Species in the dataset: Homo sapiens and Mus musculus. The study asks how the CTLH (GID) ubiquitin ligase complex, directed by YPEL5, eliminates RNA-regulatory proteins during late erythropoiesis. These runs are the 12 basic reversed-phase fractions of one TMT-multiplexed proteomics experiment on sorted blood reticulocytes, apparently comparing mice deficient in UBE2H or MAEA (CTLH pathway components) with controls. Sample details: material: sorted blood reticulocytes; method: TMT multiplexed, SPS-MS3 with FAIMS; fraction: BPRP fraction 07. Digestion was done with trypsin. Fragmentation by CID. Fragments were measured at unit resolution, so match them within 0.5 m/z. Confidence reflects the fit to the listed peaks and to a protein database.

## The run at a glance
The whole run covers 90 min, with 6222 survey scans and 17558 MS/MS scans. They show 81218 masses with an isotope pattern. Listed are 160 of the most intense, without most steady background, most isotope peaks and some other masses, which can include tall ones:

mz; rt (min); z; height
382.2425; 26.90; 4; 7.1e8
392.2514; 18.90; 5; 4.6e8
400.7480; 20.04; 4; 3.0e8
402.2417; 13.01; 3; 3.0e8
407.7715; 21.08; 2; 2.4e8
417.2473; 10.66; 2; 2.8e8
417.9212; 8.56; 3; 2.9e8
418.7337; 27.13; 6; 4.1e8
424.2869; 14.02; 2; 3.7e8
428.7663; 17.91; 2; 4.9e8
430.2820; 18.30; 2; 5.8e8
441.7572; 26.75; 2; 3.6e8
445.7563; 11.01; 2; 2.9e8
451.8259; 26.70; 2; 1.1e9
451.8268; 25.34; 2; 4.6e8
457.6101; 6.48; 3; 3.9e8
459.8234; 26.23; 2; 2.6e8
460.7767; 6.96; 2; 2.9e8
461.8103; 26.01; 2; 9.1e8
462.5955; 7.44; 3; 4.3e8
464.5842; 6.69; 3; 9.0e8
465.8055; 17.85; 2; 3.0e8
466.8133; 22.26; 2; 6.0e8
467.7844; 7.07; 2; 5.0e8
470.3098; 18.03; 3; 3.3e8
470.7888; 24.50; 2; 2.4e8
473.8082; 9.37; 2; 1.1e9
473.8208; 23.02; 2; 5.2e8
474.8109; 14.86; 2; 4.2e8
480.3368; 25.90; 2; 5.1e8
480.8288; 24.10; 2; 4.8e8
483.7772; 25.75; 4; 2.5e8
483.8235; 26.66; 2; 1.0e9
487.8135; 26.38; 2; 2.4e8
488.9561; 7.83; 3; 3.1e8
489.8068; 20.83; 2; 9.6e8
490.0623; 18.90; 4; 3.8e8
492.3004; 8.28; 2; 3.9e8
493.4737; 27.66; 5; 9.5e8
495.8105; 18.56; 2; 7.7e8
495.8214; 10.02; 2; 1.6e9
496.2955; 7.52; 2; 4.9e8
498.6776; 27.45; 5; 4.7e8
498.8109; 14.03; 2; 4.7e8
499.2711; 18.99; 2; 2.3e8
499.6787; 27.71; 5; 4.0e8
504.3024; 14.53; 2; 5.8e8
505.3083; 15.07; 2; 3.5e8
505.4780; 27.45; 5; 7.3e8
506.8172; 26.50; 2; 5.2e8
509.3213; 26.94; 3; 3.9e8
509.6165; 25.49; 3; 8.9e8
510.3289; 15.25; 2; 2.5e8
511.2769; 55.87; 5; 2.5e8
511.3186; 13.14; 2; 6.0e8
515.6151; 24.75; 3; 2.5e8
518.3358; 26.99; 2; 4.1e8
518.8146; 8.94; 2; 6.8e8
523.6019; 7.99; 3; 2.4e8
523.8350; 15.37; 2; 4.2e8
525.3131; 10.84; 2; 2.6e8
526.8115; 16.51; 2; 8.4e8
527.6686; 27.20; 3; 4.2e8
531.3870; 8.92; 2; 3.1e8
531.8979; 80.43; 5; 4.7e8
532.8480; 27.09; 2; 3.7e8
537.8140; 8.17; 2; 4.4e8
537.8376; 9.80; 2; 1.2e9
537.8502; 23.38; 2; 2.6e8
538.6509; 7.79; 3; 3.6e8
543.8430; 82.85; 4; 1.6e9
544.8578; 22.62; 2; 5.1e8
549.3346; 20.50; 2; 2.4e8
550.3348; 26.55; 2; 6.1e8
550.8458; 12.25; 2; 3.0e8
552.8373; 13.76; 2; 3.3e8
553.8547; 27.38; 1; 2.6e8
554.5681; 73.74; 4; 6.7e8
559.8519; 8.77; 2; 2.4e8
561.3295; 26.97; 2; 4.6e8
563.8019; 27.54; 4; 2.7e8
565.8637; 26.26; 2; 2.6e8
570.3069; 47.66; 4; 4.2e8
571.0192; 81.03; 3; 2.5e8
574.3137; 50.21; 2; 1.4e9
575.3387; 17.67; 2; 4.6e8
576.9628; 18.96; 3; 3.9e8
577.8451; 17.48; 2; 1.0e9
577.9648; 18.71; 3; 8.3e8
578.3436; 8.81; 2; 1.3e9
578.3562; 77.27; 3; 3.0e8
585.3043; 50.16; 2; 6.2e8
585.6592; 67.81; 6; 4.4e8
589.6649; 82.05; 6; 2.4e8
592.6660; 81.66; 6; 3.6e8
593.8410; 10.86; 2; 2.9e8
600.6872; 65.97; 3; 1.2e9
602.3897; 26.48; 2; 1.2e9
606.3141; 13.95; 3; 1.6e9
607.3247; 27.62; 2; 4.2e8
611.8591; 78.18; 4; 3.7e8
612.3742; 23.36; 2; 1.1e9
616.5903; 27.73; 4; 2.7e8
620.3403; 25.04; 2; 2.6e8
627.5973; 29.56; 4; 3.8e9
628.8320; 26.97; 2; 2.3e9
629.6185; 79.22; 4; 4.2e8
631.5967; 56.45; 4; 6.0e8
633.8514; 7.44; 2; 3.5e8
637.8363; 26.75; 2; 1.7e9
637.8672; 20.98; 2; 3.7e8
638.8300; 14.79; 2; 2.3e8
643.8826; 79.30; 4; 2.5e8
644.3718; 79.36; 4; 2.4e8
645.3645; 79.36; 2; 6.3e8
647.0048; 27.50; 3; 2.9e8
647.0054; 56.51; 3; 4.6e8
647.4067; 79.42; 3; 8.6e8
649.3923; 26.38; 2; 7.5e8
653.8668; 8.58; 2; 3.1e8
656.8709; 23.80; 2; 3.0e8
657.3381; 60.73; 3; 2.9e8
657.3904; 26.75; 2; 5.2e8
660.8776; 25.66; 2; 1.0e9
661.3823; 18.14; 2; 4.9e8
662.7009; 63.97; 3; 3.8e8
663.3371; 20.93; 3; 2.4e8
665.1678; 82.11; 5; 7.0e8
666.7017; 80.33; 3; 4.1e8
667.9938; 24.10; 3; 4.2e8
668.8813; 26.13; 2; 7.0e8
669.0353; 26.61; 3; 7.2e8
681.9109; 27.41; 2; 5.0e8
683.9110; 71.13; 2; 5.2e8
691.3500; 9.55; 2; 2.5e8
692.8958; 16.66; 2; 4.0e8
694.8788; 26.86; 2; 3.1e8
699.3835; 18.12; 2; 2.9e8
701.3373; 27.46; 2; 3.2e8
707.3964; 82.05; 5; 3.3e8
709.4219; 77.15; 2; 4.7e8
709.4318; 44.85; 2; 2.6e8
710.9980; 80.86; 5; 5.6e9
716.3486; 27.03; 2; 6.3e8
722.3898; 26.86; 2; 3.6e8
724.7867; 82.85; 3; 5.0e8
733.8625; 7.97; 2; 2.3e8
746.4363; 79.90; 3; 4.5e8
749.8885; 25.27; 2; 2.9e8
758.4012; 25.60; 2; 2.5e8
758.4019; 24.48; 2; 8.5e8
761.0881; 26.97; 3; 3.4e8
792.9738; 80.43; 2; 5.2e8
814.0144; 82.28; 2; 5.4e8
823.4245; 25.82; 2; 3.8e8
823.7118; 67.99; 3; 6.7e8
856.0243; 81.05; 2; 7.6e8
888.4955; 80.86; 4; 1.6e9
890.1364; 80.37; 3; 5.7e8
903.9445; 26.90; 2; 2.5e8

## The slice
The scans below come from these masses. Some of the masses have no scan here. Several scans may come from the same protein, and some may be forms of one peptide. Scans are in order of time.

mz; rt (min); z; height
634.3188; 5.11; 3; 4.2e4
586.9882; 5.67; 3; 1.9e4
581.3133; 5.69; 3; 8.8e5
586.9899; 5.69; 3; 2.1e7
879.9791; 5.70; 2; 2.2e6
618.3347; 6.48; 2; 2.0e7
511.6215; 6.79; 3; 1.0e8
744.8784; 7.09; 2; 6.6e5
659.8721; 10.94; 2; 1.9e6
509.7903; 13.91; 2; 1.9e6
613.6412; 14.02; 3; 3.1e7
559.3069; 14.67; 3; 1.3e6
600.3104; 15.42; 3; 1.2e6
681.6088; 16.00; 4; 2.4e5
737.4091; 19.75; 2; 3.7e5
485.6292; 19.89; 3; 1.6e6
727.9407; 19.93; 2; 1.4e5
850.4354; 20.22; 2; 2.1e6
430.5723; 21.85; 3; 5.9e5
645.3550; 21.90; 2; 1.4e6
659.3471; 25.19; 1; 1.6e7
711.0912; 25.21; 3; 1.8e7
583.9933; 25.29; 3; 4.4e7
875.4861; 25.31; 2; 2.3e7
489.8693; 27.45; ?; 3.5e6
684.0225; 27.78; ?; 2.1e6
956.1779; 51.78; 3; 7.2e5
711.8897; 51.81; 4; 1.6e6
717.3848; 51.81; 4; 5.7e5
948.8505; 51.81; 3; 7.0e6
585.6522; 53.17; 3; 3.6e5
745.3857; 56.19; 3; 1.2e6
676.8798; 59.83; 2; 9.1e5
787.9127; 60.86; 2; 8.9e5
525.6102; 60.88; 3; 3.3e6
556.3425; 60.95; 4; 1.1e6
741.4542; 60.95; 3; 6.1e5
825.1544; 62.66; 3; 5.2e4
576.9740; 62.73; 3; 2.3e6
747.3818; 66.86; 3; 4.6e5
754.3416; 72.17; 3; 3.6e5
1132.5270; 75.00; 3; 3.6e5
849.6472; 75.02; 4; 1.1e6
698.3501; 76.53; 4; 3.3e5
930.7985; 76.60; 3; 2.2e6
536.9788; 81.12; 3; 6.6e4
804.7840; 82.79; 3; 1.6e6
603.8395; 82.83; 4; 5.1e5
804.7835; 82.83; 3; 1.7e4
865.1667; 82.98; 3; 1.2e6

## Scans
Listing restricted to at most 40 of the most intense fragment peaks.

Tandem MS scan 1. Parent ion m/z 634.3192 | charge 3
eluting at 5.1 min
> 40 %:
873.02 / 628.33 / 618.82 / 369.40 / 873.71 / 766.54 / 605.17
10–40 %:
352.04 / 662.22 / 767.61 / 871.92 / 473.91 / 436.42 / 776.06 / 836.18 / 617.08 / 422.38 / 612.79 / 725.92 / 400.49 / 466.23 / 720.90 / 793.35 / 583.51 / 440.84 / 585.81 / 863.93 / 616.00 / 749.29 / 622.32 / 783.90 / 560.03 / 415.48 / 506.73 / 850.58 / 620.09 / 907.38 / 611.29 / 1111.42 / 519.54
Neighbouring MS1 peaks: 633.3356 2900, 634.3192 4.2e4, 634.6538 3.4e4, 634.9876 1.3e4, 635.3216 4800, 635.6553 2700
Interpretation: [TMT6plex]-SSGGSGSSAGGSGNPRPPR
ID confidence: firm
From: Hsp70-binding protein 1 (Hspbp1, Q99P31)
Labelled peaks: y(8)(2+) at 440.84 | b(10)-18(2+) at 473.91 | b(13)(2+) at 583.51 | b(5) at 605.17 | y(13)-18(2+) at 611.29 | y(13)(2+) at 620.09 | y(5) at 622.32 | p-18(3+) at 628.33 | b(6) at 662.22 | y(16)(2+) at 720.90 | b(7) or y(17)(2+) at 749.29 | b(16)(2+) at 766.54 | y(18)-18(2+) at 783.90 | y(7) at 793.35 | b(8) at 836.18 | b(18)(2+) at 863.93 | b(9) at 907.38

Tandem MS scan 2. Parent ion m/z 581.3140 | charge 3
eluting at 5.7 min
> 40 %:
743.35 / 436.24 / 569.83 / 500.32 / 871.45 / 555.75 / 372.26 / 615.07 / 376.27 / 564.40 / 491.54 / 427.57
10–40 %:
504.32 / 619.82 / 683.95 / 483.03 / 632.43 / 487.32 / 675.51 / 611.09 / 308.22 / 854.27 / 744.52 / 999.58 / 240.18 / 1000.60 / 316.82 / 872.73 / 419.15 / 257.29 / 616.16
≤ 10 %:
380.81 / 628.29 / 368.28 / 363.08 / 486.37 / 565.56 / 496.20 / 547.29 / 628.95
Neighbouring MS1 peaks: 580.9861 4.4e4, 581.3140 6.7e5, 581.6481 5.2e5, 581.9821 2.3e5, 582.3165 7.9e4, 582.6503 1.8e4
Interpretation: not identified

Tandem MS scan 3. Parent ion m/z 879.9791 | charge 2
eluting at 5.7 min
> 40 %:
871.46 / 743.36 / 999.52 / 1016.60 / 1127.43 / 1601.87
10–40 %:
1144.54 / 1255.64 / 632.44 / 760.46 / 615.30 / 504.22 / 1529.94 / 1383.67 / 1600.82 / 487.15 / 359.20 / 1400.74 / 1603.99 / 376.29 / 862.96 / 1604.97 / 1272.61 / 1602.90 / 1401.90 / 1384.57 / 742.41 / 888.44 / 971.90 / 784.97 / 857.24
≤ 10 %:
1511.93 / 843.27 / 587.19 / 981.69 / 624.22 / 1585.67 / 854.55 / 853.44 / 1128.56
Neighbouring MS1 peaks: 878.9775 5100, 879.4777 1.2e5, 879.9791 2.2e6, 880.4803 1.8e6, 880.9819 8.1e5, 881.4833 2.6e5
Interpretation: [TMT6plex]-EQQQQQQQQK[TMT6plex]
ID confidence: firm
From: ATP-binding cassette sub-family F member 1 (Abcf1, Q6P542)
Labelled peaks: b(1) at 359.20 | y(1) at 376.29 | b(2) at 487.15 | y(2) at 504.22 | a(3) at 587.19 | b(3) at 615.30 | y(3) at 632.44 | y(4)-18 at 742.41 | b(4) at 743.36 | y(4) at 760.46 | b(5)-18 at 853.44 | b(5)-17 at 854.55 | y(5) at 888.44 | b(6) at 999.52 | y(6) at 1016.60 | b(7) at 1127.43 | b(7) isotope at 1128.56 | y(7) at 1144.54 | b(8) at 1255.64 | y(8) at 1272.61 | b(9) at 1383.67 | b(9) isotope at 1384.57 | y(9) at 1400.74 | y(9) isotope at 1401.90

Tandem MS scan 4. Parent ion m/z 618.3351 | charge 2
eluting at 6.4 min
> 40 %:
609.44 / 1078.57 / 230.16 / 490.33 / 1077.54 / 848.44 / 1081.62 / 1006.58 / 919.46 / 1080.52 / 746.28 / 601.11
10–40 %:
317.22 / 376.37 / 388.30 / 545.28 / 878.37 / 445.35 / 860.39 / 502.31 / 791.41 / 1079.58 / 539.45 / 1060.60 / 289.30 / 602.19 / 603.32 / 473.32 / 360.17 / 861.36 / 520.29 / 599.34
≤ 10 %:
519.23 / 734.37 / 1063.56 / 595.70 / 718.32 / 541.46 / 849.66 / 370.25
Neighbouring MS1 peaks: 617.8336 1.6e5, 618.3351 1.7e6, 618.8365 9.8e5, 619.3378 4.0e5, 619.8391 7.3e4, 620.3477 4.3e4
Interpretation: [TMT6plex]-SAGGDENK[TMT6plex]
ID confidence: firm
From: Signal recognition particle subunit SRP68 (Srp68, Q8BMA6)
Labelled peaks: a(1) at 289.30 | b(1) at 317.22 | a(2) at 360.17 | b(2)-18 at 370.25 | y(1) at 376.37 | b(2) at 388.30 | b(3) at 445.35 | y(2)-17 at 473.32 | y(2) at 490.33 | b(4) at 502.31 | b(5)-18 at 599.34 | p-18(2+) at 609.44 | a(6) at 718.32 | y(4) at 734.37 | b(6) at 746.28 | y(5) at 791.41 | y(6) at 848.44 | b(7) at 860.39 | b(7) isotope at 861.36 | y(7) at 919.46

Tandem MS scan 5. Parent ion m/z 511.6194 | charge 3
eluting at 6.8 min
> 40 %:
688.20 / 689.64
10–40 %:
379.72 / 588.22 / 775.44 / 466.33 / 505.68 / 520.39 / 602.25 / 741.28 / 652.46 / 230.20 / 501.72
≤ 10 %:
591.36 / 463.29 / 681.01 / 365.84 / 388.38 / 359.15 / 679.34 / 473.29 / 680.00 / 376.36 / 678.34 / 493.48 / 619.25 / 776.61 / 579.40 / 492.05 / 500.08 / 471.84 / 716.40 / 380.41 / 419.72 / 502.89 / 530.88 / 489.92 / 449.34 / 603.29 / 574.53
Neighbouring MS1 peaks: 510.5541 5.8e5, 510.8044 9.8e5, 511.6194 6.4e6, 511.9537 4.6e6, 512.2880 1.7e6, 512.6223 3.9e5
Interpretation: [TMT6plex]-ENERPSAGSK[TMT6plex]
ID confidence: firm
From: Signal recognition particle subunit SRP68 (Srp68, Q8BMA6)
Labelled peaks: y(1) at 376.36 | b(4)(2+) at 379.72 | y(6)(2+) at 388.38 | y(2) at 463.29 | y(7)(2+) at 466.33 | b(6)(2+) at 471.84 | b(2) at 473.29 | p-18(3+) at 505.68 | y(3) at 520.39 | y(8)(2+) at 530.88 | y(9)(2+) at 588.22 | y(4) at 591.36 | b(3) at 602.25 | b(3) isotope at 603.29 | y(5) at 678.34 | b(4)-17 at 741.28 | y(6) at 775.44 | y(6) isotope at 776.61

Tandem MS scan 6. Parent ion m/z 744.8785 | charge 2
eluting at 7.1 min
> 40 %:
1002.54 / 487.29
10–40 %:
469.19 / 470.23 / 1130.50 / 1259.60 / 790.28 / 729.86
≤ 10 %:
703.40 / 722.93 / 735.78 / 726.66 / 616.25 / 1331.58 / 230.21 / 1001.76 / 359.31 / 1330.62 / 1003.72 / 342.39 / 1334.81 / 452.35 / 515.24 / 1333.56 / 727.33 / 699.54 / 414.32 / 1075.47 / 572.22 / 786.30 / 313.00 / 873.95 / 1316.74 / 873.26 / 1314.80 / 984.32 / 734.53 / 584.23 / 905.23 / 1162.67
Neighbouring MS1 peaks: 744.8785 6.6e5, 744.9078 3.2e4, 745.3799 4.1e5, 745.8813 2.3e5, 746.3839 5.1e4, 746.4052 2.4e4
Interpretation: [TMT6plex]-PSTTSSPDQPSR
ID confidence: firm
From: Phosphatidylinositol-3,5-bisphosphate 3-phosphatase MTMR3 (Mtmr3, Q8K296)
Labelled peaks: y(3) at 359.31 | b(2) at 414.32 | y(4)-18 at 469.19 | y(4) or a(3) at 487.29 | b(3) at 515.24 | y(5)-18 at 584.23 | b(4) at 616.25 | b(5) at 703.40 | p-18(2+) at 735.78 | y(7) at 786.30 | b(6) at 790.28 | y(8) at 873.26 | b(8)-18 at 984.32 | b(8) at 1002.54 | b(8) isotope at 1003.72 | y(10) at 1075.47 | b(9) at 1130.50 | y(11) at 1162.67 | b(11) at 1314.80

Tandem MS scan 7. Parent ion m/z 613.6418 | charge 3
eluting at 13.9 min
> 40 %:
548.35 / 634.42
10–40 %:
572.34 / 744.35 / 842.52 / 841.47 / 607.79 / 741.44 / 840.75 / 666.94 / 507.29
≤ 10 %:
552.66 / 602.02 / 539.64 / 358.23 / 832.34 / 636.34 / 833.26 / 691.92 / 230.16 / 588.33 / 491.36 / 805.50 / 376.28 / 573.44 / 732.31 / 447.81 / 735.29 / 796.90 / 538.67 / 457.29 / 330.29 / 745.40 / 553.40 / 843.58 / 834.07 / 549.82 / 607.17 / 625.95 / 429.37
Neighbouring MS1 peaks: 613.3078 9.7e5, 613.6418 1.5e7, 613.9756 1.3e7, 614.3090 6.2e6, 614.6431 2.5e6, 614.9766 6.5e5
Interpretation: not identified

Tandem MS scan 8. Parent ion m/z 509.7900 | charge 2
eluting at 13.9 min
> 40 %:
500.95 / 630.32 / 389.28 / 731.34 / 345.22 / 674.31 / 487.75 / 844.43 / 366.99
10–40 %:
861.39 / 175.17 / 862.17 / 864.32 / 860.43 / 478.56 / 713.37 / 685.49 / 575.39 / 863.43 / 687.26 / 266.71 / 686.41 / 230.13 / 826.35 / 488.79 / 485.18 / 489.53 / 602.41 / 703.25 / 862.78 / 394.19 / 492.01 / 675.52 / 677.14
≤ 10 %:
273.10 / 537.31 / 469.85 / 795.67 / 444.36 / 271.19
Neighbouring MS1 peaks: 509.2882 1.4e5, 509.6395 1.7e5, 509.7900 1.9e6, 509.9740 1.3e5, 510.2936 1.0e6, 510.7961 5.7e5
Interpretation: [TMT6plex]-DGVELTR
ID confidence: tentative
Labelled peaks: y(1) at 175.17 | b(1) at 345.22 | y(3) at 389.28 | p-18(2+) at 500.95 | b(4) at 630.32 | y(6) at 674.31 | b(6)-18 at 826.35 | b(6) at 844.43

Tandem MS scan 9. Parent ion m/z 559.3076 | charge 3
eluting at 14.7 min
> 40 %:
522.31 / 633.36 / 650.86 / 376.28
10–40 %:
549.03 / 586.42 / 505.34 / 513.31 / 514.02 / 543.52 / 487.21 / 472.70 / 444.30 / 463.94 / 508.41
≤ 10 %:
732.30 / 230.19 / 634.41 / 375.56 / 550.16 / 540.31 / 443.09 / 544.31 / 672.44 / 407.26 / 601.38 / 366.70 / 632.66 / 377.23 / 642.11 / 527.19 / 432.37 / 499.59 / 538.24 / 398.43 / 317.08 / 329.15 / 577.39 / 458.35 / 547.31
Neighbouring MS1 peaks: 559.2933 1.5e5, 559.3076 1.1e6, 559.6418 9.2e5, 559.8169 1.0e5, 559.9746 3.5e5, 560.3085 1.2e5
Interpretation: EK[TMT6plex]NPDMVAGEK[TMT6plex]
ID confidence: firm
From: Eukaryotic translation initiation factor 2 subunit 2 (Eif2s2, Q99L45)
Labelled peaks: y(5)(2+) at 366.70 | y(1) at 376.28 | y(1) isotope at 377.23 | b(5)(2+) at 407.26 | y(6)(2+) at 432.37 | b(6)-18(2+) at 463.94 | b(6)(2+) at 472.70 | b(2) at 487.21 | y(2) at 505.34 | b(7)-18(2+) at 513.31 | b(7)(2+) at 522.31 | y(8)(2+) at 538.24 | b(8)-18(2+) at 549.03 | b(9)(2+) at 586.42 | b(3) at 601.38 | y(4) at 633.36 | y(4) isotope at 634.41 | b(10)(2+) at 650.86 | y(5) at 732.30

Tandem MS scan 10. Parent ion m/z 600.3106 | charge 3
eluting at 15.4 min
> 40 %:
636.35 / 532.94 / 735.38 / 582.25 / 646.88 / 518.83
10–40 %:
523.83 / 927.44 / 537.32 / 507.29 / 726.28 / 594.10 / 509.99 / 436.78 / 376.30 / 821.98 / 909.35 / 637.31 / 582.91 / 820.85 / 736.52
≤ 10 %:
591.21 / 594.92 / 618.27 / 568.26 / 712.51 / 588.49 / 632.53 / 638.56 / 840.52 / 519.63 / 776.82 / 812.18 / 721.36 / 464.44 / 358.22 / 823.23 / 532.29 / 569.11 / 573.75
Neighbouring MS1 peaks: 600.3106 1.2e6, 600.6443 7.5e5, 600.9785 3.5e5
Interpretation: [TMT6plex]-QVD[Dehydrated]GDNSHVEMK[TMT6plex]
ID confidence: tentative
Next best: [TMT6plex]-QVDGD[Dehydrated]NSHVEMK[TMT6plex], speculative
The fragments leave the site open.
From: Transferrin receptor protein 1 (Tfrc, Q62351)
Labelled peaks for the first candidate: y(1) at 376.30 | y(5)(2+) at 436.78 | b(7)(2+) at 464.44 | y(2) at 507.29 | b(8)-18(2+) at 523.83 | b(8)(2+) at 532.94 | y(7)(2+) at 537.32 | b(9)(2+) at 582.25 | y(3)-18 at 618.27 | y(3) at 636.35 | y(3) isotope at 637.31 | b(10)(2+) at 646.88 | b(11)(2+) or y(11)-18(2+) at 712.51 | y(11)(2+) at 721.36 | b(5) at 726.28 | y(4) at 735.38 | y(4) isotope at 736.52 | b(6) at 840.52 | b(7) at 927.44

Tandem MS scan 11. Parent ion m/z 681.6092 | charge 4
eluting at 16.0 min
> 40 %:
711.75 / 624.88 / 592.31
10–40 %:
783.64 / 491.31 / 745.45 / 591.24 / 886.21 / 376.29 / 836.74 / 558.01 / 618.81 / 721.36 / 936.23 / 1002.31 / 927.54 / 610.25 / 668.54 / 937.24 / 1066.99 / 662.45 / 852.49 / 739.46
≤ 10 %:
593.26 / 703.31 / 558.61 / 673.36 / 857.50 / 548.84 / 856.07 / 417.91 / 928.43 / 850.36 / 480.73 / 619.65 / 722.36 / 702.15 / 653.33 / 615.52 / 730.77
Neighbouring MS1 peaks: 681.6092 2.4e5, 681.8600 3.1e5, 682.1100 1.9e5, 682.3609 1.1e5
Interpretation: [TMT6plex]-DK[TMT6plex]EEQRPSNEVTMETDK[TMT6plex]
ID confidence: firm
From: Protein FAM114A2 (Fam114a2, Q8VE88)
Labelled peaks: y(1) at 376.29 | b(4)(2+) at 480.73 | y(2) at 491.31 | b(10)(3+) at 558.01 | y(8)(2+) or b(11)(3+) at 591.24 | y(3) at 592.31 | y(3) isotope at 593.26 | b(12)(3+) at 624.88 | y(4)-18 at 703.31 | b(14)(3+) at 711.75 | y(4) at 721.36 | y(4) isotope at 722.36 | b(16)(3+) at 783.64 | b(10)(2+) at 836.74 | y(5) at 852.49 | b(11)(2+) at 886.21 | b(12)-18(2+) at 927.54 | b(13)(2+) at 1002.31 | b(14)(2+) at 1066.99

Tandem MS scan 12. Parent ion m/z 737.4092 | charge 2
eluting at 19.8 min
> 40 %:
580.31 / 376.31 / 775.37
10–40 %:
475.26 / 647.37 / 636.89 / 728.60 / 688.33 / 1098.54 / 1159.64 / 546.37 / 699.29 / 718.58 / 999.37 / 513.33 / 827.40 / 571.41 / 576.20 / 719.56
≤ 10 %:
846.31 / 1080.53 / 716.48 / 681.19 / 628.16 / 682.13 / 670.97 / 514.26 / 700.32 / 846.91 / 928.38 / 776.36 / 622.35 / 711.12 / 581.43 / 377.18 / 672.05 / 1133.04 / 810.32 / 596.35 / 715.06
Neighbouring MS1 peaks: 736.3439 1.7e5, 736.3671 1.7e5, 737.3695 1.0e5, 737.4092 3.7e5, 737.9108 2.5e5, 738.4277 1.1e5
Interpretation: SNLPTDAGATAVK[TMT6plex]
ID confidence: firm
From: Phosphatidylinositol 3,4,5-trisphosphate-dependent Rac exchanger 1 protein (Prex1, Q69ZK0)
Labelled peaks: y(1) at 376.31 | y(1) isotope at 377.18 | y(2) at 475.26 | b(5) at 513.33 | y(3) at 546.37 | y(10)-18(2+) at 571.41 | y(10)(2+) at 580.31 | b(6) at 628.16 | y(11)(2+) at 636.89 | y(4) at 647.37 | b(7)-18 at 681.19 | b(7) at 699.29 | b(7) isotope at 700.32 | y(5) at 718.58 | p-18(2+) at 728.60 | y(6) at 775.37 | y(6) isotope at 776.36 | b(9)-17 at 810.32 | b(9) at 827.40 | y(7) at 846.31 | b(10) at 928.38 | b(11) at 999.37 | b(12)-18 at 1080.53 | b(12) at 1098.54 | y(10) at 1159.64

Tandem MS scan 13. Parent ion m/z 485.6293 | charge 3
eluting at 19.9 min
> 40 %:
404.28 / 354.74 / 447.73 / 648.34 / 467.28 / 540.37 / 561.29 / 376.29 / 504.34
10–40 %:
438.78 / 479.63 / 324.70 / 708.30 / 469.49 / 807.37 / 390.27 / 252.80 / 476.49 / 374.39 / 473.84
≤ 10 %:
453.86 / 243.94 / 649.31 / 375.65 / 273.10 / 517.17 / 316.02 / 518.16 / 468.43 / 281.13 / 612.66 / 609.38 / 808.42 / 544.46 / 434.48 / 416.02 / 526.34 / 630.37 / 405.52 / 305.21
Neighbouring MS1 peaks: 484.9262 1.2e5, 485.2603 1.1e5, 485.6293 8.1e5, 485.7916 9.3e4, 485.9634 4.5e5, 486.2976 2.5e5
Interpretation: [TMT6plex]-HLEVVSGQK[TMT6plex]
ID confidence: firm
From: Protein CIP2A (Cip2a, Q8BWY9)
Labelled peaks: y(2)(2+) at 252.80 | y(3)(2+) at 281.13 | b(3)(2+) at 305.21 | y(4)(2+) at 324.70 | b(4)(2+) at 354.74 | y(5)(2+) at 374.39 | y(1) at 376.29 | b(5)(2+) at 404.28 | b(6)-18(2+) at 438.78 | b(6)(2+) at 447.73 | b(7)-18(2+) at 467.28 | b(7)(2+) at 476.49 | p-18(3+) at 479.63 | y(2) at 504.34 | b(8)(2+) at 540.37 | y(3) at 561.29 | b(3) at 609.38 | y(4)-18 at 630.37 | y(4) at 648.34 | y(4) isotope at 649.31 | b(4) at 708.30 | b(5) at 807.37 | b(5) isotope at 808.42

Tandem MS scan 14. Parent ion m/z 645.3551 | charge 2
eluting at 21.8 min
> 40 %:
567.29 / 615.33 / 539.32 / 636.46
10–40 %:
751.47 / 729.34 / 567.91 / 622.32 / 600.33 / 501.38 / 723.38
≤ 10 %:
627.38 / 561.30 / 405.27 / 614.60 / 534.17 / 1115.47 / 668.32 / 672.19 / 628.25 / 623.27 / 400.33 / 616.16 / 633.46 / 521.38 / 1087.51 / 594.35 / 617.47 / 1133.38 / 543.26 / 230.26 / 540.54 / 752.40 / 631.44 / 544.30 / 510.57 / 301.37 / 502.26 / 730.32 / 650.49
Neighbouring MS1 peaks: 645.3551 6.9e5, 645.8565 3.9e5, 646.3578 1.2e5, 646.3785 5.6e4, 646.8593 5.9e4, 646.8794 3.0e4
Interpretation: [TMT6plex]-AVAEEPPGLR with a sodium ion in place of a proton (+21.982 Da); the site is not settled
ID confidence: good
From: ATP-binding cassette sub-family F member 1 (Abcf1, Q6P542)
Labelled peaks: b(1) at 301.37 | b(2) at 400.33 | y(5)-18 at 521.38 | y(5) at 539.32 | a(4) at 594.35 | b(4) at 622.32 | b(4) isotope at 623.27 | p-18(2+) at 636.46 | y(6)-18 at 650.49 | y(6) at 668.32 | a(5) at 723.38 | b(5) at 751.47 | b(5) isotope at 752.40 | a(9) at 1087.51 | b(9) at 1115.47

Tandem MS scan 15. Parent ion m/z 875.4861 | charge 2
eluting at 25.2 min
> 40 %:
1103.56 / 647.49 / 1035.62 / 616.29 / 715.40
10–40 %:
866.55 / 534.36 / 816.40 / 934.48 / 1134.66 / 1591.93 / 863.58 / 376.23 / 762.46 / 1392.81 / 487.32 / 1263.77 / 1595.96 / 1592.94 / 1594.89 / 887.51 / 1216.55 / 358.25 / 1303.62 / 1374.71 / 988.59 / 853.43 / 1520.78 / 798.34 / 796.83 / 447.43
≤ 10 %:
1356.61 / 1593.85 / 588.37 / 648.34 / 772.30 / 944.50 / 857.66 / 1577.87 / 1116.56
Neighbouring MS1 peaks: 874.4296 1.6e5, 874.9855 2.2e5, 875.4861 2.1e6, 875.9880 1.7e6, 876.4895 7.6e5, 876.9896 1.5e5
Interpretation: [TMT6plex]-QEEVTATDLSAK[TMT6plex]
ID confidence: firm
From: E3 ubiquitin-protein ligase makorin-1 (Mkrn1, Q9QXP6)
Labelled peaks: b(1) at 358.25 | y(1) at 376.23 | y(2) at 447.43 | b(2) at 487.32 | y(3) at 534.36 | a(3) at 588.37 | b(3) at 616.29 | y(4) at 647.49 | y(4) isotope at 648.34 | b(4) at 715.40 | y(5) at 762.46 | b(5)-18 at 798.34 | b(5) at 816.40 | y(6) at 863.58 | p-18(2+) at 866.55 | b(6) at 887.51 | y(7) at 934.48 | b(7) at 988.59 | y(8) at 1035.62 | b(8) at 1103.56 | y(9)-18 at 1116.56 | y(9) at 1134.66 | b(9) at 1216.55 | y(10) at 1263.77 | b(10) at 1303.62 | b(11)-18 at 1356.61 | b(11) at 1374.71 | y(11) at 1392.81

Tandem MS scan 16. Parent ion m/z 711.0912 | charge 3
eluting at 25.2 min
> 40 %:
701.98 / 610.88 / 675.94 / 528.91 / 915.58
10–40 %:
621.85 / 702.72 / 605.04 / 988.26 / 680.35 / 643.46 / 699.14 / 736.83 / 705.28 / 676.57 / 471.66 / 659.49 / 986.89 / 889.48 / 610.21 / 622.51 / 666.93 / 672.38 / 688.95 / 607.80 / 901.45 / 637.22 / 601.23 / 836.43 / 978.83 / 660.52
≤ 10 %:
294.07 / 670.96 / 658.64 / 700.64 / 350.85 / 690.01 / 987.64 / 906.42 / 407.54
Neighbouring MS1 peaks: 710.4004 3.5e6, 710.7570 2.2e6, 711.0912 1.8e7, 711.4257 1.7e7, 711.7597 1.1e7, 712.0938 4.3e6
Interpretation: [TMT6plex]-K[TMT6plex]IIENGETEK[TMT6plex]PVS
ID confidence: firm
From: Oligoribonuclease, mitochondrial (Rexo2, Q9D8S4)
Labelled peaks: b(2)(2+) at 350.85 | b(3)(2+) at 407.54 | b(5)(2+) at 528.91 | b(10)(3+) at 610.88 | b(7)(2+) at 621.85 | y(4) at 659.49 | b(8)(2+) or a(2) at 672.38 | b(2) at 700.64 | p-18(3+) at 705.28 | b(9)(2+) at 736.83 | y(6) at 889.48 | b(10)-18(2+) at 906.42 | b(10)(2+) at 915.58

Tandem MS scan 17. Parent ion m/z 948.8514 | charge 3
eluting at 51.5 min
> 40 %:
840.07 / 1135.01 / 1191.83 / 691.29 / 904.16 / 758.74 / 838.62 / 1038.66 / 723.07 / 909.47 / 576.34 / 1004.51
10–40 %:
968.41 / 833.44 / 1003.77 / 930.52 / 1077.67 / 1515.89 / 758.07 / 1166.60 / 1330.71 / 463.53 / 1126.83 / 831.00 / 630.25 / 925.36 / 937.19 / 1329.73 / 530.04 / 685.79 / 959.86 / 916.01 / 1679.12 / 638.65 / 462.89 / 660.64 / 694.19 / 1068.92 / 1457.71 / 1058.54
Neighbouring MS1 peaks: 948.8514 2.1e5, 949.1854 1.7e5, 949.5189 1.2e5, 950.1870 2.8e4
Interpretation: [TMT6plex]-K[TMT6plex]QTIENSQGAYQEAFDISK[TMT6plex]
ID confidence: firm
From: 14-3-3 protein theta (Ywhaq, P68254)
Labelled peaks: y(2) at 463.53 | b(5)(2+) at 530.04 | y(3) at 576.34 | b(7)(2+) at 630.25 | y(4) at 691.29 | b(9)(2+) at 723.07 | b(10)(2+) at 758.74 | b(11)-18(2+) at 831.00 | y(5) at 838.62 | b(11)(2+) at 840.07 | b(12)(2+) at 904.16 | y(6) at 909.47 | b(13)-18(2+) or b(13)-17(2+) at 959.86 | b(13)(2+) at 968.41 | b(14)(2+) at 1004.51 | y(7) at 1038.66 | b(5) at 1058.54 | b(15)-18(2+) or b(15)-17(2+) at 1068.92 | b(15)(2+) at 1077.67 | b(16)(2+) at 1135.01 | y(8) at 1166.60 | b(17)(2+) at 1191.83 | y(9) at 1329.73 | y(11) at 1457.71 | b(10) at 1515.89 | b(11) at 1679.12

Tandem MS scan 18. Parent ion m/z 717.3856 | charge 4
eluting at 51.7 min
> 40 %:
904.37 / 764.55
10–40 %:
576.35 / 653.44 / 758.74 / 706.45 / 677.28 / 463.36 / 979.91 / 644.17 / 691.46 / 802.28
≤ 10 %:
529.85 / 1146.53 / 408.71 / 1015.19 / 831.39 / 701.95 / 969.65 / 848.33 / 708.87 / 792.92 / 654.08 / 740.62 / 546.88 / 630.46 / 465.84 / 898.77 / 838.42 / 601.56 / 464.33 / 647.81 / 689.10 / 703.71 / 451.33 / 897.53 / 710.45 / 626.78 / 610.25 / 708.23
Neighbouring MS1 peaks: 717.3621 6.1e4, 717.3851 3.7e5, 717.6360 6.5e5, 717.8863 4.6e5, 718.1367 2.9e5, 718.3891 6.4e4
Compared with scan 17, this peptide measures about 21.98 Da heavier. The peaks in common include scan 17's b(5)(2+), b(7)(2+), b(10)(2+), b(12)(2+), y(2), y(3), y(4) and y(5). Shifted by that mass, divided by the ion's charge: that scan's b(14)(2+) to 1015.19.
Interpretation: [TMT6plex]-K[TMT6plex]QTIENSQGAYQEAFDISK[TMT6plex] with a sodium ion in place of a proton (+21.982 Da); the site is not settled
ID confidence: good
From: 14-3-3 protein theta (Ywhaq, P68254)
Labelled peaks: b(3)(2+) at 408.71 | y(2) at 463.36 | y(2) isotope at 464.33 | b(5)(2+) at 529.85 | y(3) at 576.35 | b(7)(2+) at 630.46 | y(4) at 691.46 | y(11)(2+) at 740.62 | b(10)(2+) at 758.74 | y(5) at 838.42 | b(12)(2+) at 904.37 | y(15)(2+) at 969.65 | b(13)(2+) at 979.91 | b(14)(2+) at 1015.19 | b(16)(2+) at 1146.53

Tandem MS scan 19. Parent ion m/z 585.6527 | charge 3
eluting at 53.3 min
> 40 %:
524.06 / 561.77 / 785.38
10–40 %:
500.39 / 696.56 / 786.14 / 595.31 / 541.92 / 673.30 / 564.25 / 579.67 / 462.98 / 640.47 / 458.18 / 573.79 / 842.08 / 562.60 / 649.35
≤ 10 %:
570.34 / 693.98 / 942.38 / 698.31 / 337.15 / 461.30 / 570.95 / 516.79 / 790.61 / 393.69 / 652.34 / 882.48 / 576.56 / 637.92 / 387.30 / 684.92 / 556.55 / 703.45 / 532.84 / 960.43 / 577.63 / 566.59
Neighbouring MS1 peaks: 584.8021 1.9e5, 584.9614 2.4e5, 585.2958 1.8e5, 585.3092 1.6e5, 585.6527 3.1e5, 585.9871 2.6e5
Interpretation: [TMT6plex]-AC[Carbamidomethyl]PDLSSVTHAIVR
ID confidence: firm
From: HIRA-interacting protein 3 (Hirip3, Q8BLH7)
Labelled peaks: y(3) at 387.30 | y(4) at 458.18 | b(2) at 461.30 | y(10)-18(2+) at 532.84 | y(10)(2+) at 541.92 | p-18(3+) at 579.67 | y(5) at 595.31 | b(10)-18(2+) at 640.47 | b(10)(2+) at 649.35 | b(4) at 673.30 | b(11)(2+) at 684.92 | y(6) at 696.56 | y(8) at 882.48 | b(7)-18 at 942.38 | b(7) at 960.43

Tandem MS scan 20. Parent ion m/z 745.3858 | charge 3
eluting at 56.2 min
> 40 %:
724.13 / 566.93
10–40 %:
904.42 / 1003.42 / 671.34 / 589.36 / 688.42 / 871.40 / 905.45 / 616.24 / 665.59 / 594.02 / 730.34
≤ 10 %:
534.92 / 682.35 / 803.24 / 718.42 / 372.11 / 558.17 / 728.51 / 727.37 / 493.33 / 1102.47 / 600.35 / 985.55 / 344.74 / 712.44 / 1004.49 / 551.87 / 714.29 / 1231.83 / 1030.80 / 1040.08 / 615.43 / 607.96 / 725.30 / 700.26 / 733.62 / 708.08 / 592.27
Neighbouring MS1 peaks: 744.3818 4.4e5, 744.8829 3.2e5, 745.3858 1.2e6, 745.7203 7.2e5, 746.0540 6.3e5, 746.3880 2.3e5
Interpretation: [TMT6plex]-LSGIAAENM[Oxidation]VVTDVYNHR
ID confidence: firm
From: Ubiquitin carboxyl-terminal hydrolase 4 (Usp4, P35123)
Labelled peaks: y(5)(2+) at 344.74 | y(9)(2+) at 551.87 | b(9)(2+) at 566.93 | y(4) at 589.36 | b(4) at 600.35 | b(10)(2+) or y(10)-18(2+) at 616.24 | b(11)(2+) at 665.59 | b(5) at 671.34 | y(11)(2+) at 682.35 | y(5) at 688.42 | y(6) at 803.24 | b(7) at 871.40 | y(7) at 904.42 | y(7) isotope at 905.45 | b(8) at 985.55 | y(8) at 1003.42 | y(8) isotope at 1004.49 | y(9) at 1102.47

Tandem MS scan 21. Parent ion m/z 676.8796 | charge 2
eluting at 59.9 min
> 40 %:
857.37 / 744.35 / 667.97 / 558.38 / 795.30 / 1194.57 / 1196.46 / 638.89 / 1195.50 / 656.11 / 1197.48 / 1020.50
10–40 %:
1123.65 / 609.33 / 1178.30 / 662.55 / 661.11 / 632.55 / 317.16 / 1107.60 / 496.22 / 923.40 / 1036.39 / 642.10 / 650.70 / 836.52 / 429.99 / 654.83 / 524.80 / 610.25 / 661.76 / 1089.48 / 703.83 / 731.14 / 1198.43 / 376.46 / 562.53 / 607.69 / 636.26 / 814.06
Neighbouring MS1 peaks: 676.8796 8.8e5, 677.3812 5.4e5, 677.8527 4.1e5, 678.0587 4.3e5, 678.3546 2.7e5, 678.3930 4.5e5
Interpretation: [TMT6plex]-SLQWLYSAR
ID confidence: firm
From: Transferrin receptor protein 1 (Tfrc, Q62351)
Labelled peaks: b(1) at 317.16 | b(2) at 429.99 | y(4) at 496.22 | b(3) at 558.38 | y(5) at 609.33 | p-18(2+) at 667.97 | b(4) at 744.35 | y(6) at 795.30 | b(5) at 857.37 | y(7) at 923.40 | b(6) at 1020.50 | y(8) at 1036.39 | b(7)-18 at 1089.48 | b(7) at 1107.60

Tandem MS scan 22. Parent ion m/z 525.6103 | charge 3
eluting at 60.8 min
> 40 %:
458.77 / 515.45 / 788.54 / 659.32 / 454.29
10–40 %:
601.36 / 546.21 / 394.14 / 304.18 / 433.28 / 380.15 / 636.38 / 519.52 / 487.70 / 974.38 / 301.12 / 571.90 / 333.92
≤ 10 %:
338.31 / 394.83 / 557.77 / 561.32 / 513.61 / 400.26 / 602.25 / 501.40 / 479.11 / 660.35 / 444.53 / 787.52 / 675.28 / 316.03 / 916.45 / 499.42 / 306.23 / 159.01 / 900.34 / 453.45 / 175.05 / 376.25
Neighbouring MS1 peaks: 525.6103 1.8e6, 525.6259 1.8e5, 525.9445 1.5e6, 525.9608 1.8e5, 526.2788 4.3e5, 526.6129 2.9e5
Interpretation: [TMT6plex]-SHFWELIEER
ID confidence: firm
From: E3 ubiquitin-protein ligase makorin-1 (Mkrn1, Q9QXP6)
Labelled peaks: imm(W) at 159.01 | y(1) at 175.05 | b(3)(2+) at 301.12 | y(2) at 304.18 | b(4)(2+) at 394.14 | y(6)(2+) at 394.83 | y(3) at 433.28 | b(2) at 454.29 | b(5)(2+) at 458.77 | y(7)(2+) at 487.70 | b(6)(2+) at 515.45 | y(4) at 546.21 | y(8)(2+) at 561.32 | b(7)(2+) at 571.90 | b(3) at 601.36 | b(3) isotope at 602.25 | b(8)(2+) at 636.38 | y(5) at 659.32 | y(5) isotope at 660.35 | b(4) at 787.52 | y(6) at 788.54 | b(5) at 916.45 | y(7) at 974.38

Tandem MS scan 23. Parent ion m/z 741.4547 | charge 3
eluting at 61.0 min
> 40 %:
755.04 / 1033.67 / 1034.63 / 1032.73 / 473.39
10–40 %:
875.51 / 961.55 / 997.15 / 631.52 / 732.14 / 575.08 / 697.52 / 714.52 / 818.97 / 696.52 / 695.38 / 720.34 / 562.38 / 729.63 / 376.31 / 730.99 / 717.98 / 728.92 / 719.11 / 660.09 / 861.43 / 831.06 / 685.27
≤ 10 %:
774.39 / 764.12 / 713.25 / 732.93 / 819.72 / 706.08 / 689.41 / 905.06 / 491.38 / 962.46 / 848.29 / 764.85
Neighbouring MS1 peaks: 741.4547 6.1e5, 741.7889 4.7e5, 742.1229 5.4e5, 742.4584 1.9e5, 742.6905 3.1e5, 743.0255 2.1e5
Interpretation: [TMT6plex]-AIIK[TMT6plex]PQYVDQIPK[TMT6plex] plus a sodium ion in place of a proton (+21.982 Da), site not determined
ID confidence: good
From: ATP-binding cassette sub-family E member 1 (Abce1, P61222)
Labelled peaks: y(1) at 376.31 | y(2) at 473.39 | b(5)(2+) at 491.38 | y(4)-18 at 696.52 | y(4)-17 at 697.52 | y(4) at 714.52 | b(9)(2+) at 755.04 | b(10)(2+) at 818.97 | b(11)(2+) at 875.51 | y(11)(2+) at 905.06 | y(12)(2+) at 961.55

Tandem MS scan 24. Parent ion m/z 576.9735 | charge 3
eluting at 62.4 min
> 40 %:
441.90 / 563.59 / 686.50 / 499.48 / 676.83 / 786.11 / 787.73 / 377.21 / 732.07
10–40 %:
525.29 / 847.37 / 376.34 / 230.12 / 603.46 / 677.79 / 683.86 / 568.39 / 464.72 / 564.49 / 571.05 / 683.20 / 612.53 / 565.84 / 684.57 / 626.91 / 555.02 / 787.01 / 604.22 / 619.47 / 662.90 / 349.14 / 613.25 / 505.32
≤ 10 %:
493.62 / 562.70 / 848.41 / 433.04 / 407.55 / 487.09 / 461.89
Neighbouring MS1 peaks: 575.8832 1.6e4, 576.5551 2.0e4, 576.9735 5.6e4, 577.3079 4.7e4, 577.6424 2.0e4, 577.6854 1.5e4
Interpretation: [TMT6plex]-FPEEDEILEK[TMT6plex] with a sodium ion in place of a proton (+21.982 Da) (unlocalised)
ID confidence: good
From: Eukaryotic translation initiation factor 2 subunit 2 (Eif2s2, Q99L45)
Labelled peaks: a(1) at 349.14 | y(1) at 376.34 | b(1) at 377.21 | y(5)(2+) at 441.90 | y(6)(2+) at 499.48 | y(2) at 505.32 | y(7)(2+) at 563.59 | p-18(3+) at 571.05 | b(3) at 603.46 | b(8)(2+) at 613.25 | y(8)-18(2+) at 619.47 | y(9)(2+) at 676.83 | b(5) at 847.37 | b(5) isotope at 848.41

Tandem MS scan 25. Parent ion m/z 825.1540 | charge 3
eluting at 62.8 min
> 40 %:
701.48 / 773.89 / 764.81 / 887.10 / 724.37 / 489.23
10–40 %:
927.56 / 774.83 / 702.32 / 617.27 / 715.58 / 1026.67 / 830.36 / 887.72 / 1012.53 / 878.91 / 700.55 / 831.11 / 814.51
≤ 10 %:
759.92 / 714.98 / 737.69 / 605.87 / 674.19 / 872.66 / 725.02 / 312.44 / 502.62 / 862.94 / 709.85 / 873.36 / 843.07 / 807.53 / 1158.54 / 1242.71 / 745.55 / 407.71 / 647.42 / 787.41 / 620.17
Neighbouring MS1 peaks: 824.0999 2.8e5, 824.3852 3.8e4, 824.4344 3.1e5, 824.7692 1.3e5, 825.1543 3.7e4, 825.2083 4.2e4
Interpretation: [TMT6plex]-SK[TMT6plex]SENVENTVIIPDIK[TMT6plex]
ID confidence: firm
From: E3 ubiquitin-protein ligase MYCBP2 (Mycbp2, Q7TPH6)
Labelled peaks: y(5)(2+) at 407.71 | y(2) at 489.23 | b(7)(2+) at 617.27 | y(4) at 701.48 | y(4) isotope at 702.32 | b(9)-18(2+) at 715.58 | b(9)(2+) at 724.37 | b(10)-18(2+) at 764.81 | b(10)(2+) at 773.89 | y(5) at 814.51 | b(11)(2+) at 830.36 | b(12)(2+) at 887.10 | y(6) at 927.56 | y(7) at 1026.67

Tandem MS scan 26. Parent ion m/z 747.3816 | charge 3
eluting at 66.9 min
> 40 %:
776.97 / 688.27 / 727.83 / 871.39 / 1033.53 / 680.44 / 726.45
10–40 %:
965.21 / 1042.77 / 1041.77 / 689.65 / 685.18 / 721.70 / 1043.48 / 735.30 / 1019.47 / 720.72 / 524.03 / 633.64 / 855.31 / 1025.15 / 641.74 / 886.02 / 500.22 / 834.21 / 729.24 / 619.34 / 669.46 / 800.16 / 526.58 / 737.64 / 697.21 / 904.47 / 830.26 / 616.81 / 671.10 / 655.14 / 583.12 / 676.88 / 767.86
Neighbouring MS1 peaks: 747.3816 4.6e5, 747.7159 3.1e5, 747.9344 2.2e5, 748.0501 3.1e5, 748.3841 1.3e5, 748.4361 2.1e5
Interpretation: unidentified

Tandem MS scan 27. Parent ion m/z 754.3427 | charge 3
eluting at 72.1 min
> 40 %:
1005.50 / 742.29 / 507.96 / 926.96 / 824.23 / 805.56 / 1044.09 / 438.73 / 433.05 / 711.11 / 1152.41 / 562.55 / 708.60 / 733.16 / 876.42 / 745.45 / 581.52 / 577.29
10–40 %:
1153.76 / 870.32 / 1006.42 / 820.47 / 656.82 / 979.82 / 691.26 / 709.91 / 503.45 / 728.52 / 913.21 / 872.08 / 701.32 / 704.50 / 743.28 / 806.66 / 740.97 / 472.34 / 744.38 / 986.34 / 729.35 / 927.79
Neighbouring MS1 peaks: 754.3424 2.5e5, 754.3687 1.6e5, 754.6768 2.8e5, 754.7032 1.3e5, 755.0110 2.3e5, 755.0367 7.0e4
Interpretation: [TMT6plex]-EVFSLAEFC[Carbamidomethyl]EEEEEER
ID confidence: firm
From: Protein FAM114A2 (Fam114a2, Q8VE88)
Labelled peaks: y(3) at 433.05 | a(3) or b(8)(2+) at 577.29 | b(9)(2+) at 656.82 | y(5) at 691.26 | b(5) at 805.56 | b(5) isotope at 806.66 | y(6) at 820.47 | b(6) at 876.42 | b(14)(2+) at 979.82 | b(7) at 1005.50 | b(7) isotope at 1006.42 | b(15)(2+) at 1044.09

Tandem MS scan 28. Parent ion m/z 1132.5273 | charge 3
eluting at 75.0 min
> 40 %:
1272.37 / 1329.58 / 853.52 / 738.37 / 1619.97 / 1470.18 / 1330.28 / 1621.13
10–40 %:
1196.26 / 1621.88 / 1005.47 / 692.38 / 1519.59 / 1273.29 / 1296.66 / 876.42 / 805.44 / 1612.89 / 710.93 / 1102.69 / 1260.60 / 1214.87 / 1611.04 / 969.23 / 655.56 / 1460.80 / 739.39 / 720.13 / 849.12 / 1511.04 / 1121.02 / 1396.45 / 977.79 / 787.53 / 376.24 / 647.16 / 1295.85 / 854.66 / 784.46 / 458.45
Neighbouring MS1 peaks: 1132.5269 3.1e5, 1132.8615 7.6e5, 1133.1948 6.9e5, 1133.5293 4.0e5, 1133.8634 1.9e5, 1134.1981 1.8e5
Relative to scan 27, this peptide measures about 1134.55 Da heavier. The peaks in common include that scan's b(5), b(6) and b(7).
Interpretation: [TMT6plex]-EVFSLAEFC[Carbamidomethyl]EEEEEERQGDDNFTK[TMT6plex]
ID confidence: firm
From: Protein FAM114A2 (Fam114a2, Q8VE88)
Labelled peaks: y(1) at 376.24 | y(9)(2+) at 655.56 | b(4) at 692.38 | y(10)(2+) at 720.13 | y(4) at 738.37 | y(4) isotope at 739.39 | y(11)(2+) at 784.46 | b(5) at 805.44 | y(12)(2+) at 849.12 | y(5) at 853.52 | y(5) isotope at 854.66 | b(6) at 876.42 | y(14)(2+) at 977.79 | b(7) at 1005.47 | y(17)(2+) at 1196.26 | b(18)(2+) at 1214.87 | y(18)(2+) at 1260.60 | b(19)(2+) at 1272.37 | y(19)(2+) at 1295.85 | b(20)(2+) at 1329.58 | y(21)(2+) at 1396.45 | y(23)(2+) at 1519.59

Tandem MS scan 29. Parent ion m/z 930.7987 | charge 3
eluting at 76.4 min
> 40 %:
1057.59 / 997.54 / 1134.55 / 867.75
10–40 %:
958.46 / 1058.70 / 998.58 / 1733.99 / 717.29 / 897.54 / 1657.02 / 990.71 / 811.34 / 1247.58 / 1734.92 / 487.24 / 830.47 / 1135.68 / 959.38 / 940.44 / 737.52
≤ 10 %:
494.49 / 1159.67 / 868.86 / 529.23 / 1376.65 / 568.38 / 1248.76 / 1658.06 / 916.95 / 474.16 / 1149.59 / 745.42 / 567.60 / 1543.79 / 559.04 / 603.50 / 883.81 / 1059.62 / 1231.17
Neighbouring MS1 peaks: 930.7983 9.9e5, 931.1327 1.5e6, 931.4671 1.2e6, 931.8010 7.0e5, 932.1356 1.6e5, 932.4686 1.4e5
Interpretation: [TMT6plex]-EDENLQVPFLELHGESTEYVGR
ID confidence: firm
From: Phosphatidylinositol-3,5-bisphosphate 3-phosphatase MTMR3 (Mtmr3, Q8K296)
Labelled peaks: b(2) at 474.16 | y(4) at 494.49 | y(10)-18(2+) at 559.04 | b(3) at 603.50 | b(4) at 717.29 | y(13)(2+) at 745.42 | y(7) at 811.34 | b(5) at 830.47 | y(15)(2+) at 867.75 | b(13)(2+) at 897.54 | y(16)(2+) or b(14)-18(2+) at 916.95 | y(8) at 940.44 | b(6) at 958.46 | b(6) isotope at 959.38 | b(15)(2+) at 990.71 | y(9) at 997.54 | y(9) isotope at 998.58 | b(7) at 1057.59 | b(7) isotope at 1058.70 | y(10) at 1134.55 | y(10) isotope at 1135.68 | y(11) at 1247.58 | y(11) isotope at 1248.76 | y(12) at 1376.65 | b(11) at 1543.79 | b(12) at 1657.02 | b(12) isotope at 1658.06 | y(15) at 1733.99 | y(15) isotope at 1734.92

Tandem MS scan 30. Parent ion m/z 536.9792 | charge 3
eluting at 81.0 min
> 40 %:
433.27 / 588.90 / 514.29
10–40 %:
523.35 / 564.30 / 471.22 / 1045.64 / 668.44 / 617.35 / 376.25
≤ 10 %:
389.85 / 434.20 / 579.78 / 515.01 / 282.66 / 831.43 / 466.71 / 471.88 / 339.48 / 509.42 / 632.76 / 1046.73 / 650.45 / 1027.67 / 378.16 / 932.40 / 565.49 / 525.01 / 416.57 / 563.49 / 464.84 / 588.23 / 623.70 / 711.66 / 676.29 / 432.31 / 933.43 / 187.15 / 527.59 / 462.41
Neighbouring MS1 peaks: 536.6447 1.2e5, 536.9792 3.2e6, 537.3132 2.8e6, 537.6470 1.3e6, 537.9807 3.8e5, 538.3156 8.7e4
Interpretation: VSASPLLYTLMGK[TMT6plex]
ID confidence: firm
From: Transferrin receptor protein 1 (Tfrc, Q62351)
Labelled peaks: b(2) at 187.15 | y(3)(2+) at 282.66 | y(1) at 376.25 | y(5)(2+) at 389.85 | y(2) at 433.27 | y(2) isotope at 434.20 | b(9)(2+) at 466.71 | y(6)(2+) at 471.22 | b(10)-18(2+) at 514.29 | b(10)(2+) at 523.35 | y(3) at 564.30 | y(3) isotope at 565.49 | b(11)-18(2+) at 579.78 | b(11)(2+) at 588.90 | b(12)(2+) at 617.35 | y(9)(2+) at 632.76 | b(7)-18 at 650.45 | b(7) at 668.44 | y(10)(2+) at 676.29 | b(8) at 831.43 | b(9) at 932.40 | b(9) isotope at 933.43 | b(10) at 1045.64 | b(10) isotope at 1046.73

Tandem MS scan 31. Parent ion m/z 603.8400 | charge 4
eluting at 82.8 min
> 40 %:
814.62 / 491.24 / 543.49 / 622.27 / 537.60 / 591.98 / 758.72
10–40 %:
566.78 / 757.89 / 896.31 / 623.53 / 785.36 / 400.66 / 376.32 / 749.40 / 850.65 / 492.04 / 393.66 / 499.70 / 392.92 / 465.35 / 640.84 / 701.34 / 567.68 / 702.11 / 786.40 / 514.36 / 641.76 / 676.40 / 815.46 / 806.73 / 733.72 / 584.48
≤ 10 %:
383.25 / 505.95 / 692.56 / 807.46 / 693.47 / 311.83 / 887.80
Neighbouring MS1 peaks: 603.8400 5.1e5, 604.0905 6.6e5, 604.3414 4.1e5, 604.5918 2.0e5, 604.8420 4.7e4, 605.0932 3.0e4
Interpretation: [TMT6plex]-VANAQSFNAIGVLIYMDK[TMT6plex]
ID confidence: firm
From: Transferrin receptor protein 1 (Tfrc, Q62351)
Labelled peaks: y(3)(2+) at 311.83 | y(1) at 376.32 | y(2) at 491.24 | y(2) isotope at 492.04 | b(3) at 514.36 | b(9)(2+) at 566.78 | y(8)(2+) at 584.48 | y(3) at 622.27 | b(10)(2+) at 623.53 | y(9)(2+) at 640.84 | y(10)(2+) at 676.40 | b(12)-18(2+) at 692.56 | b(12)(2+) at 701.34 | y(11)(2+) at 733.72 | b(13)(2+) at 757.89 | y(4) at 785.36 | y(4) isotope at 786.40 | b(14)(2+) at 814.62 | y(13)(2+) at 850.65 | b(15)(2+) at 896.31

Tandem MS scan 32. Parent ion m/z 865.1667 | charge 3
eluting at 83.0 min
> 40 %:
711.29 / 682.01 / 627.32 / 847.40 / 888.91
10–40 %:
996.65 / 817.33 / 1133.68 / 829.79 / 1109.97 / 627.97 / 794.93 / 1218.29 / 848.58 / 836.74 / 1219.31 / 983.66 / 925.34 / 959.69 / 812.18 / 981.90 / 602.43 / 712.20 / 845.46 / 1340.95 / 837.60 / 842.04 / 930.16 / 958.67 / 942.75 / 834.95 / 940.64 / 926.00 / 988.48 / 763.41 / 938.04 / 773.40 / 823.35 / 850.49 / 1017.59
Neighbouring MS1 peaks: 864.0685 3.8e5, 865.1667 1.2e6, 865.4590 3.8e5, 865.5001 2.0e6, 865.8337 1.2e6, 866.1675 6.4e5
Interpretation: no confident match

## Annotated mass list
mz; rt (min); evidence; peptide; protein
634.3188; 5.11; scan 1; [TMT6plex]-SSGGSGSSAGGSGNPRPPR; Hspbp1
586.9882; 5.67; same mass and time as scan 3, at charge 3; [TMT6plex]-EQQQQQQQQK[TMT6plex]; Abcf1
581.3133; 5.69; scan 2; unlabelled; -
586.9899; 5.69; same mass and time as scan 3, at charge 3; [TMT6plex]-EQQQQQQQQK[TMT6plex]; Abcf1
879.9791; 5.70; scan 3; [TMT6plex]-EQQQQQQQQK[TMT6plex]; Abcf1
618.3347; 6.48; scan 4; [TMT6plex]-SAGGDENK[TMT6plex]; Srp68
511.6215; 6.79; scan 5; [TMT6plex]-ENERPSAGSK[TMT6plex]; Srp68
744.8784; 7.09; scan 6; [TMT6plex]-PSTTSSPDQPSR; Mtmr3
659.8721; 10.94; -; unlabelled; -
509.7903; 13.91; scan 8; [TMT6plex]-DGVELTR (uncertain); -
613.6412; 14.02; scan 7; unlabelled; -
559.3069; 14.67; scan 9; EK[TMT6plex]NPDMVAGEK[TMT6plex]; Eif2s2
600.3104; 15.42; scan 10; [TMT6plex]-QVD[Dehydrated]GDNSHVEMK[TMT6plex] (site uncertain); Tfrc
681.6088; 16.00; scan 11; [TMT6plex]-DK[TMT6plex]EEQRPSNEVTMETDK[TMT6plex]; Fam114a2
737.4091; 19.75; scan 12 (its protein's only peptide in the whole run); SNLPTDAGATAVK[TMT6plex]; Prex1 (rests on one peptide)
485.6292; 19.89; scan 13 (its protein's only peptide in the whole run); [TMT6plex]-HLEVVSGQK[TMT6plex]; Cip2a (rests on one peptide)
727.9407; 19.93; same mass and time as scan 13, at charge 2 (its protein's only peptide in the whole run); [TMT6plex]-HLEVVSGQK[TMT6plex]; Cip2a (rests on one peptide)
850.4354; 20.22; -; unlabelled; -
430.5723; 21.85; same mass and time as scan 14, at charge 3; [TMT6plex]-AVAEEPPGLR, carrying a sodium ion in place of a proton (+21.982 Da) at an undetermined site; Abcf1
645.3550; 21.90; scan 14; [TMT6plex]-AVAEEPPGLR with a sodium ion in place of a proton (+21.982 Da) (unlocalised); Abcf1
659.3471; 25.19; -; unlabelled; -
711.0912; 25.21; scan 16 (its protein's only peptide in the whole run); [TMT6plex]-K[TMT6plex]IIENGETEK[TMT6plex]PVS; Rexo2 (rests on one peptide)
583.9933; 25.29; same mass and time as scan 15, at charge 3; [TMT6plex]-QEEVTATDLSAK[TMT6plex]; Mkrn1
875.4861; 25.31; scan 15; [TMT6plex]-QEEVTATDLSAK[TMT6plex]; Mkrn1
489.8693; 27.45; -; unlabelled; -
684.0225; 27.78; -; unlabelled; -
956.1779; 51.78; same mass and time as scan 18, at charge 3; [TMT6plex]-K[TMT6plex]QTIENSQGAYQEAFDISK[TMT6plex], carrying a sodium ion in place of a proton (+21.982 Da) at an undetermined site; Ywhaq
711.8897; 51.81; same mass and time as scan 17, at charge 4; [TMT6plex]-K[TMT6plex]QTIENSQGAYQEAFDISK[TMT6plex]; Ywhaq
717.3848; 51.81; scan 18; [TMT6plex]-K[TMT6plex]QTIENSQGAYQEAFDISK[TMT6plex] plus a sodium ion in place of a proton (+21.982 Da), site not determined; Ywhaq
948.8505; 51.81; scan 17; [TMT6plex]-K[TMT6plex]QTIENSQGAYQEAFDISK[TMT6plex]; Ywhaq
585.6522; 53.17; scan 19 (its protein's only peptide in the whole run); [TMT6plex]-AC[Carbamidomethyl]PDLSSVTHAIVR; Hirip3 (rests on one peptide)
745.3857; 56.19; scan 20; [TMT6plex]-LSGIAAENM[Oxidation]VVTDVYNHR; Usp4
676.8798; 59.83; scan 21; [TMT6plex]-SLQWLYSAR; Tfrc
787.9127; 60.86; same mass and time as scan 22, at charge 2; [TMT6plex]-SHFWELIEER; Mkrn1
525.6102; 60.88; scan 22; [TMT6plex]-SHFWELIEER; Mkrn1
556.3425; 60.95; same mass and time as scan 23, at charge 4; [TMT6plex]-AIIK[TMT6plex]PQYVDQIPK[TMT6plex] plus a sodium ion in place of a proton (+21.982 Da), site not determined; Abce1
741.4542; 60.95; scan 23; [TMT6plex]-AIIK[TMT6plex]PQYVDQIPK[TMT6plex] + a sodium ion in place of a proton (+21.982 Da) (site open); Abce1
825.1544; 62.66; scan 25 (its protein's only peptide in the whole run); [TMT6plex]-SK[TMT6plex]SENVENTVIIPDIK[TMT6plex]; Mycbp2 (rests on one peptide)
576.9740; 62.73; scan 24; [TMT6plex]-FPEEDEILEK[TMT6plex] with a sodium ion in place of a proton (+21.982 Da) (unlocalised); Eif2s2
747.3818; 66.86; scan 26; unlabelled; -
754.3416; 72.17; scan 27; [TMT6plex]-EVFSLAEFC[Carbamidomethyl]EEEEEER; Fam114a2
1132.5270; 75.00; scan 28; [TMT6plex]-EVFSLAEFC[Carbamidomethyl]EEEEEERQGDDNFTK[TMT6plex]; Fam114a2
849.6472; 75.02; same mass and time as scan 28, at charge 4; [TMT6plex]-EVFSLAEFC[Carbamidomethyl]EEEEEERQGDDNFTK[TMT6plex]; Fam114a2
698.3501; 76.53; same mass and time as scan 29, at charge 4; [TMT6plex]-EDENLQVPFLELHGESTEYVGR; Mtmr3
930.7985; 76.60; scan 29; [TMT6plex]-EDENLQVPFLELHGESTEYVGR; Mtmr3
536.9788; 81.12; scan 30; VSASPLLYTLMGK[TMT6plex]; Tfrc
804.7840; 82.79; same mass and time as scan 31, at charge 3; [TMT6plex]-VANAQSFNAIGVLIYMDK[TMT6plex]; Tfrc
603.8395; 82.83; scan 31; [TMT6plex]-VANAQSFNAIGVLIYMDK[TMT6plex]; Tfrc
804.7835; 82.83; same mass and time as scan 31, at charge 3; [TMT6plex]-VANAQSFNAIGVLIYMDK[TMT6plex]; Tfrc
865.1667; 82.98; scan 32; unlabelled; -

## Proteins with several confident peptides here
- Scans 3 and 14: 2 peptides of ATP-binding cassette sub-family F member 1 (Abcf1, Q6P542). These scans cover residues 63-72 and 163-172 of its 837 residues.
- Scans 4 and 5: 2 peptides of Signal recognition particle subunit SRP68 (Srp68, Q8BMA6). These scans cover residues 31-48 of its 625 residues.
- Scans 6 and 29: 2 peptides of Phosphatidylinositol-3,5-bisphosphate 3-phosphatase MTMR3 (Mtmr3, Q8K296). These scans cover residues 26-47 and 999-1010 of its 1196 residues.
- Scans 9 and 24: 2 peptides of Eukaryotic translation initiation factor 2 subunit 2 (Eif2s2, Q99L45). These scans cover residues 133-142 and 187-197 of its 331 residues.
- Scans 10, 21, 30 and 31: 4 peptides of Transferrin receptor protein 1 (Tfrc, Q62351). These scans cover residues 28-39, 270-287, 499-511 and 641-649 of its 763 residues.
- Scans 11, 27 and 28: 3 peptides of Protein FAM114A2 (Fam114a2, Q8VE88). These scans cover residues 213-229 and 284-307 of its 497 residues.
- Scans 15 and 22: 2 peptides of E3 ubiquitin-protein ligase makorin-1 (Mkrn1, Q9QXP6). These scans cover residues 114-125 and 417-426 of its 481 residues.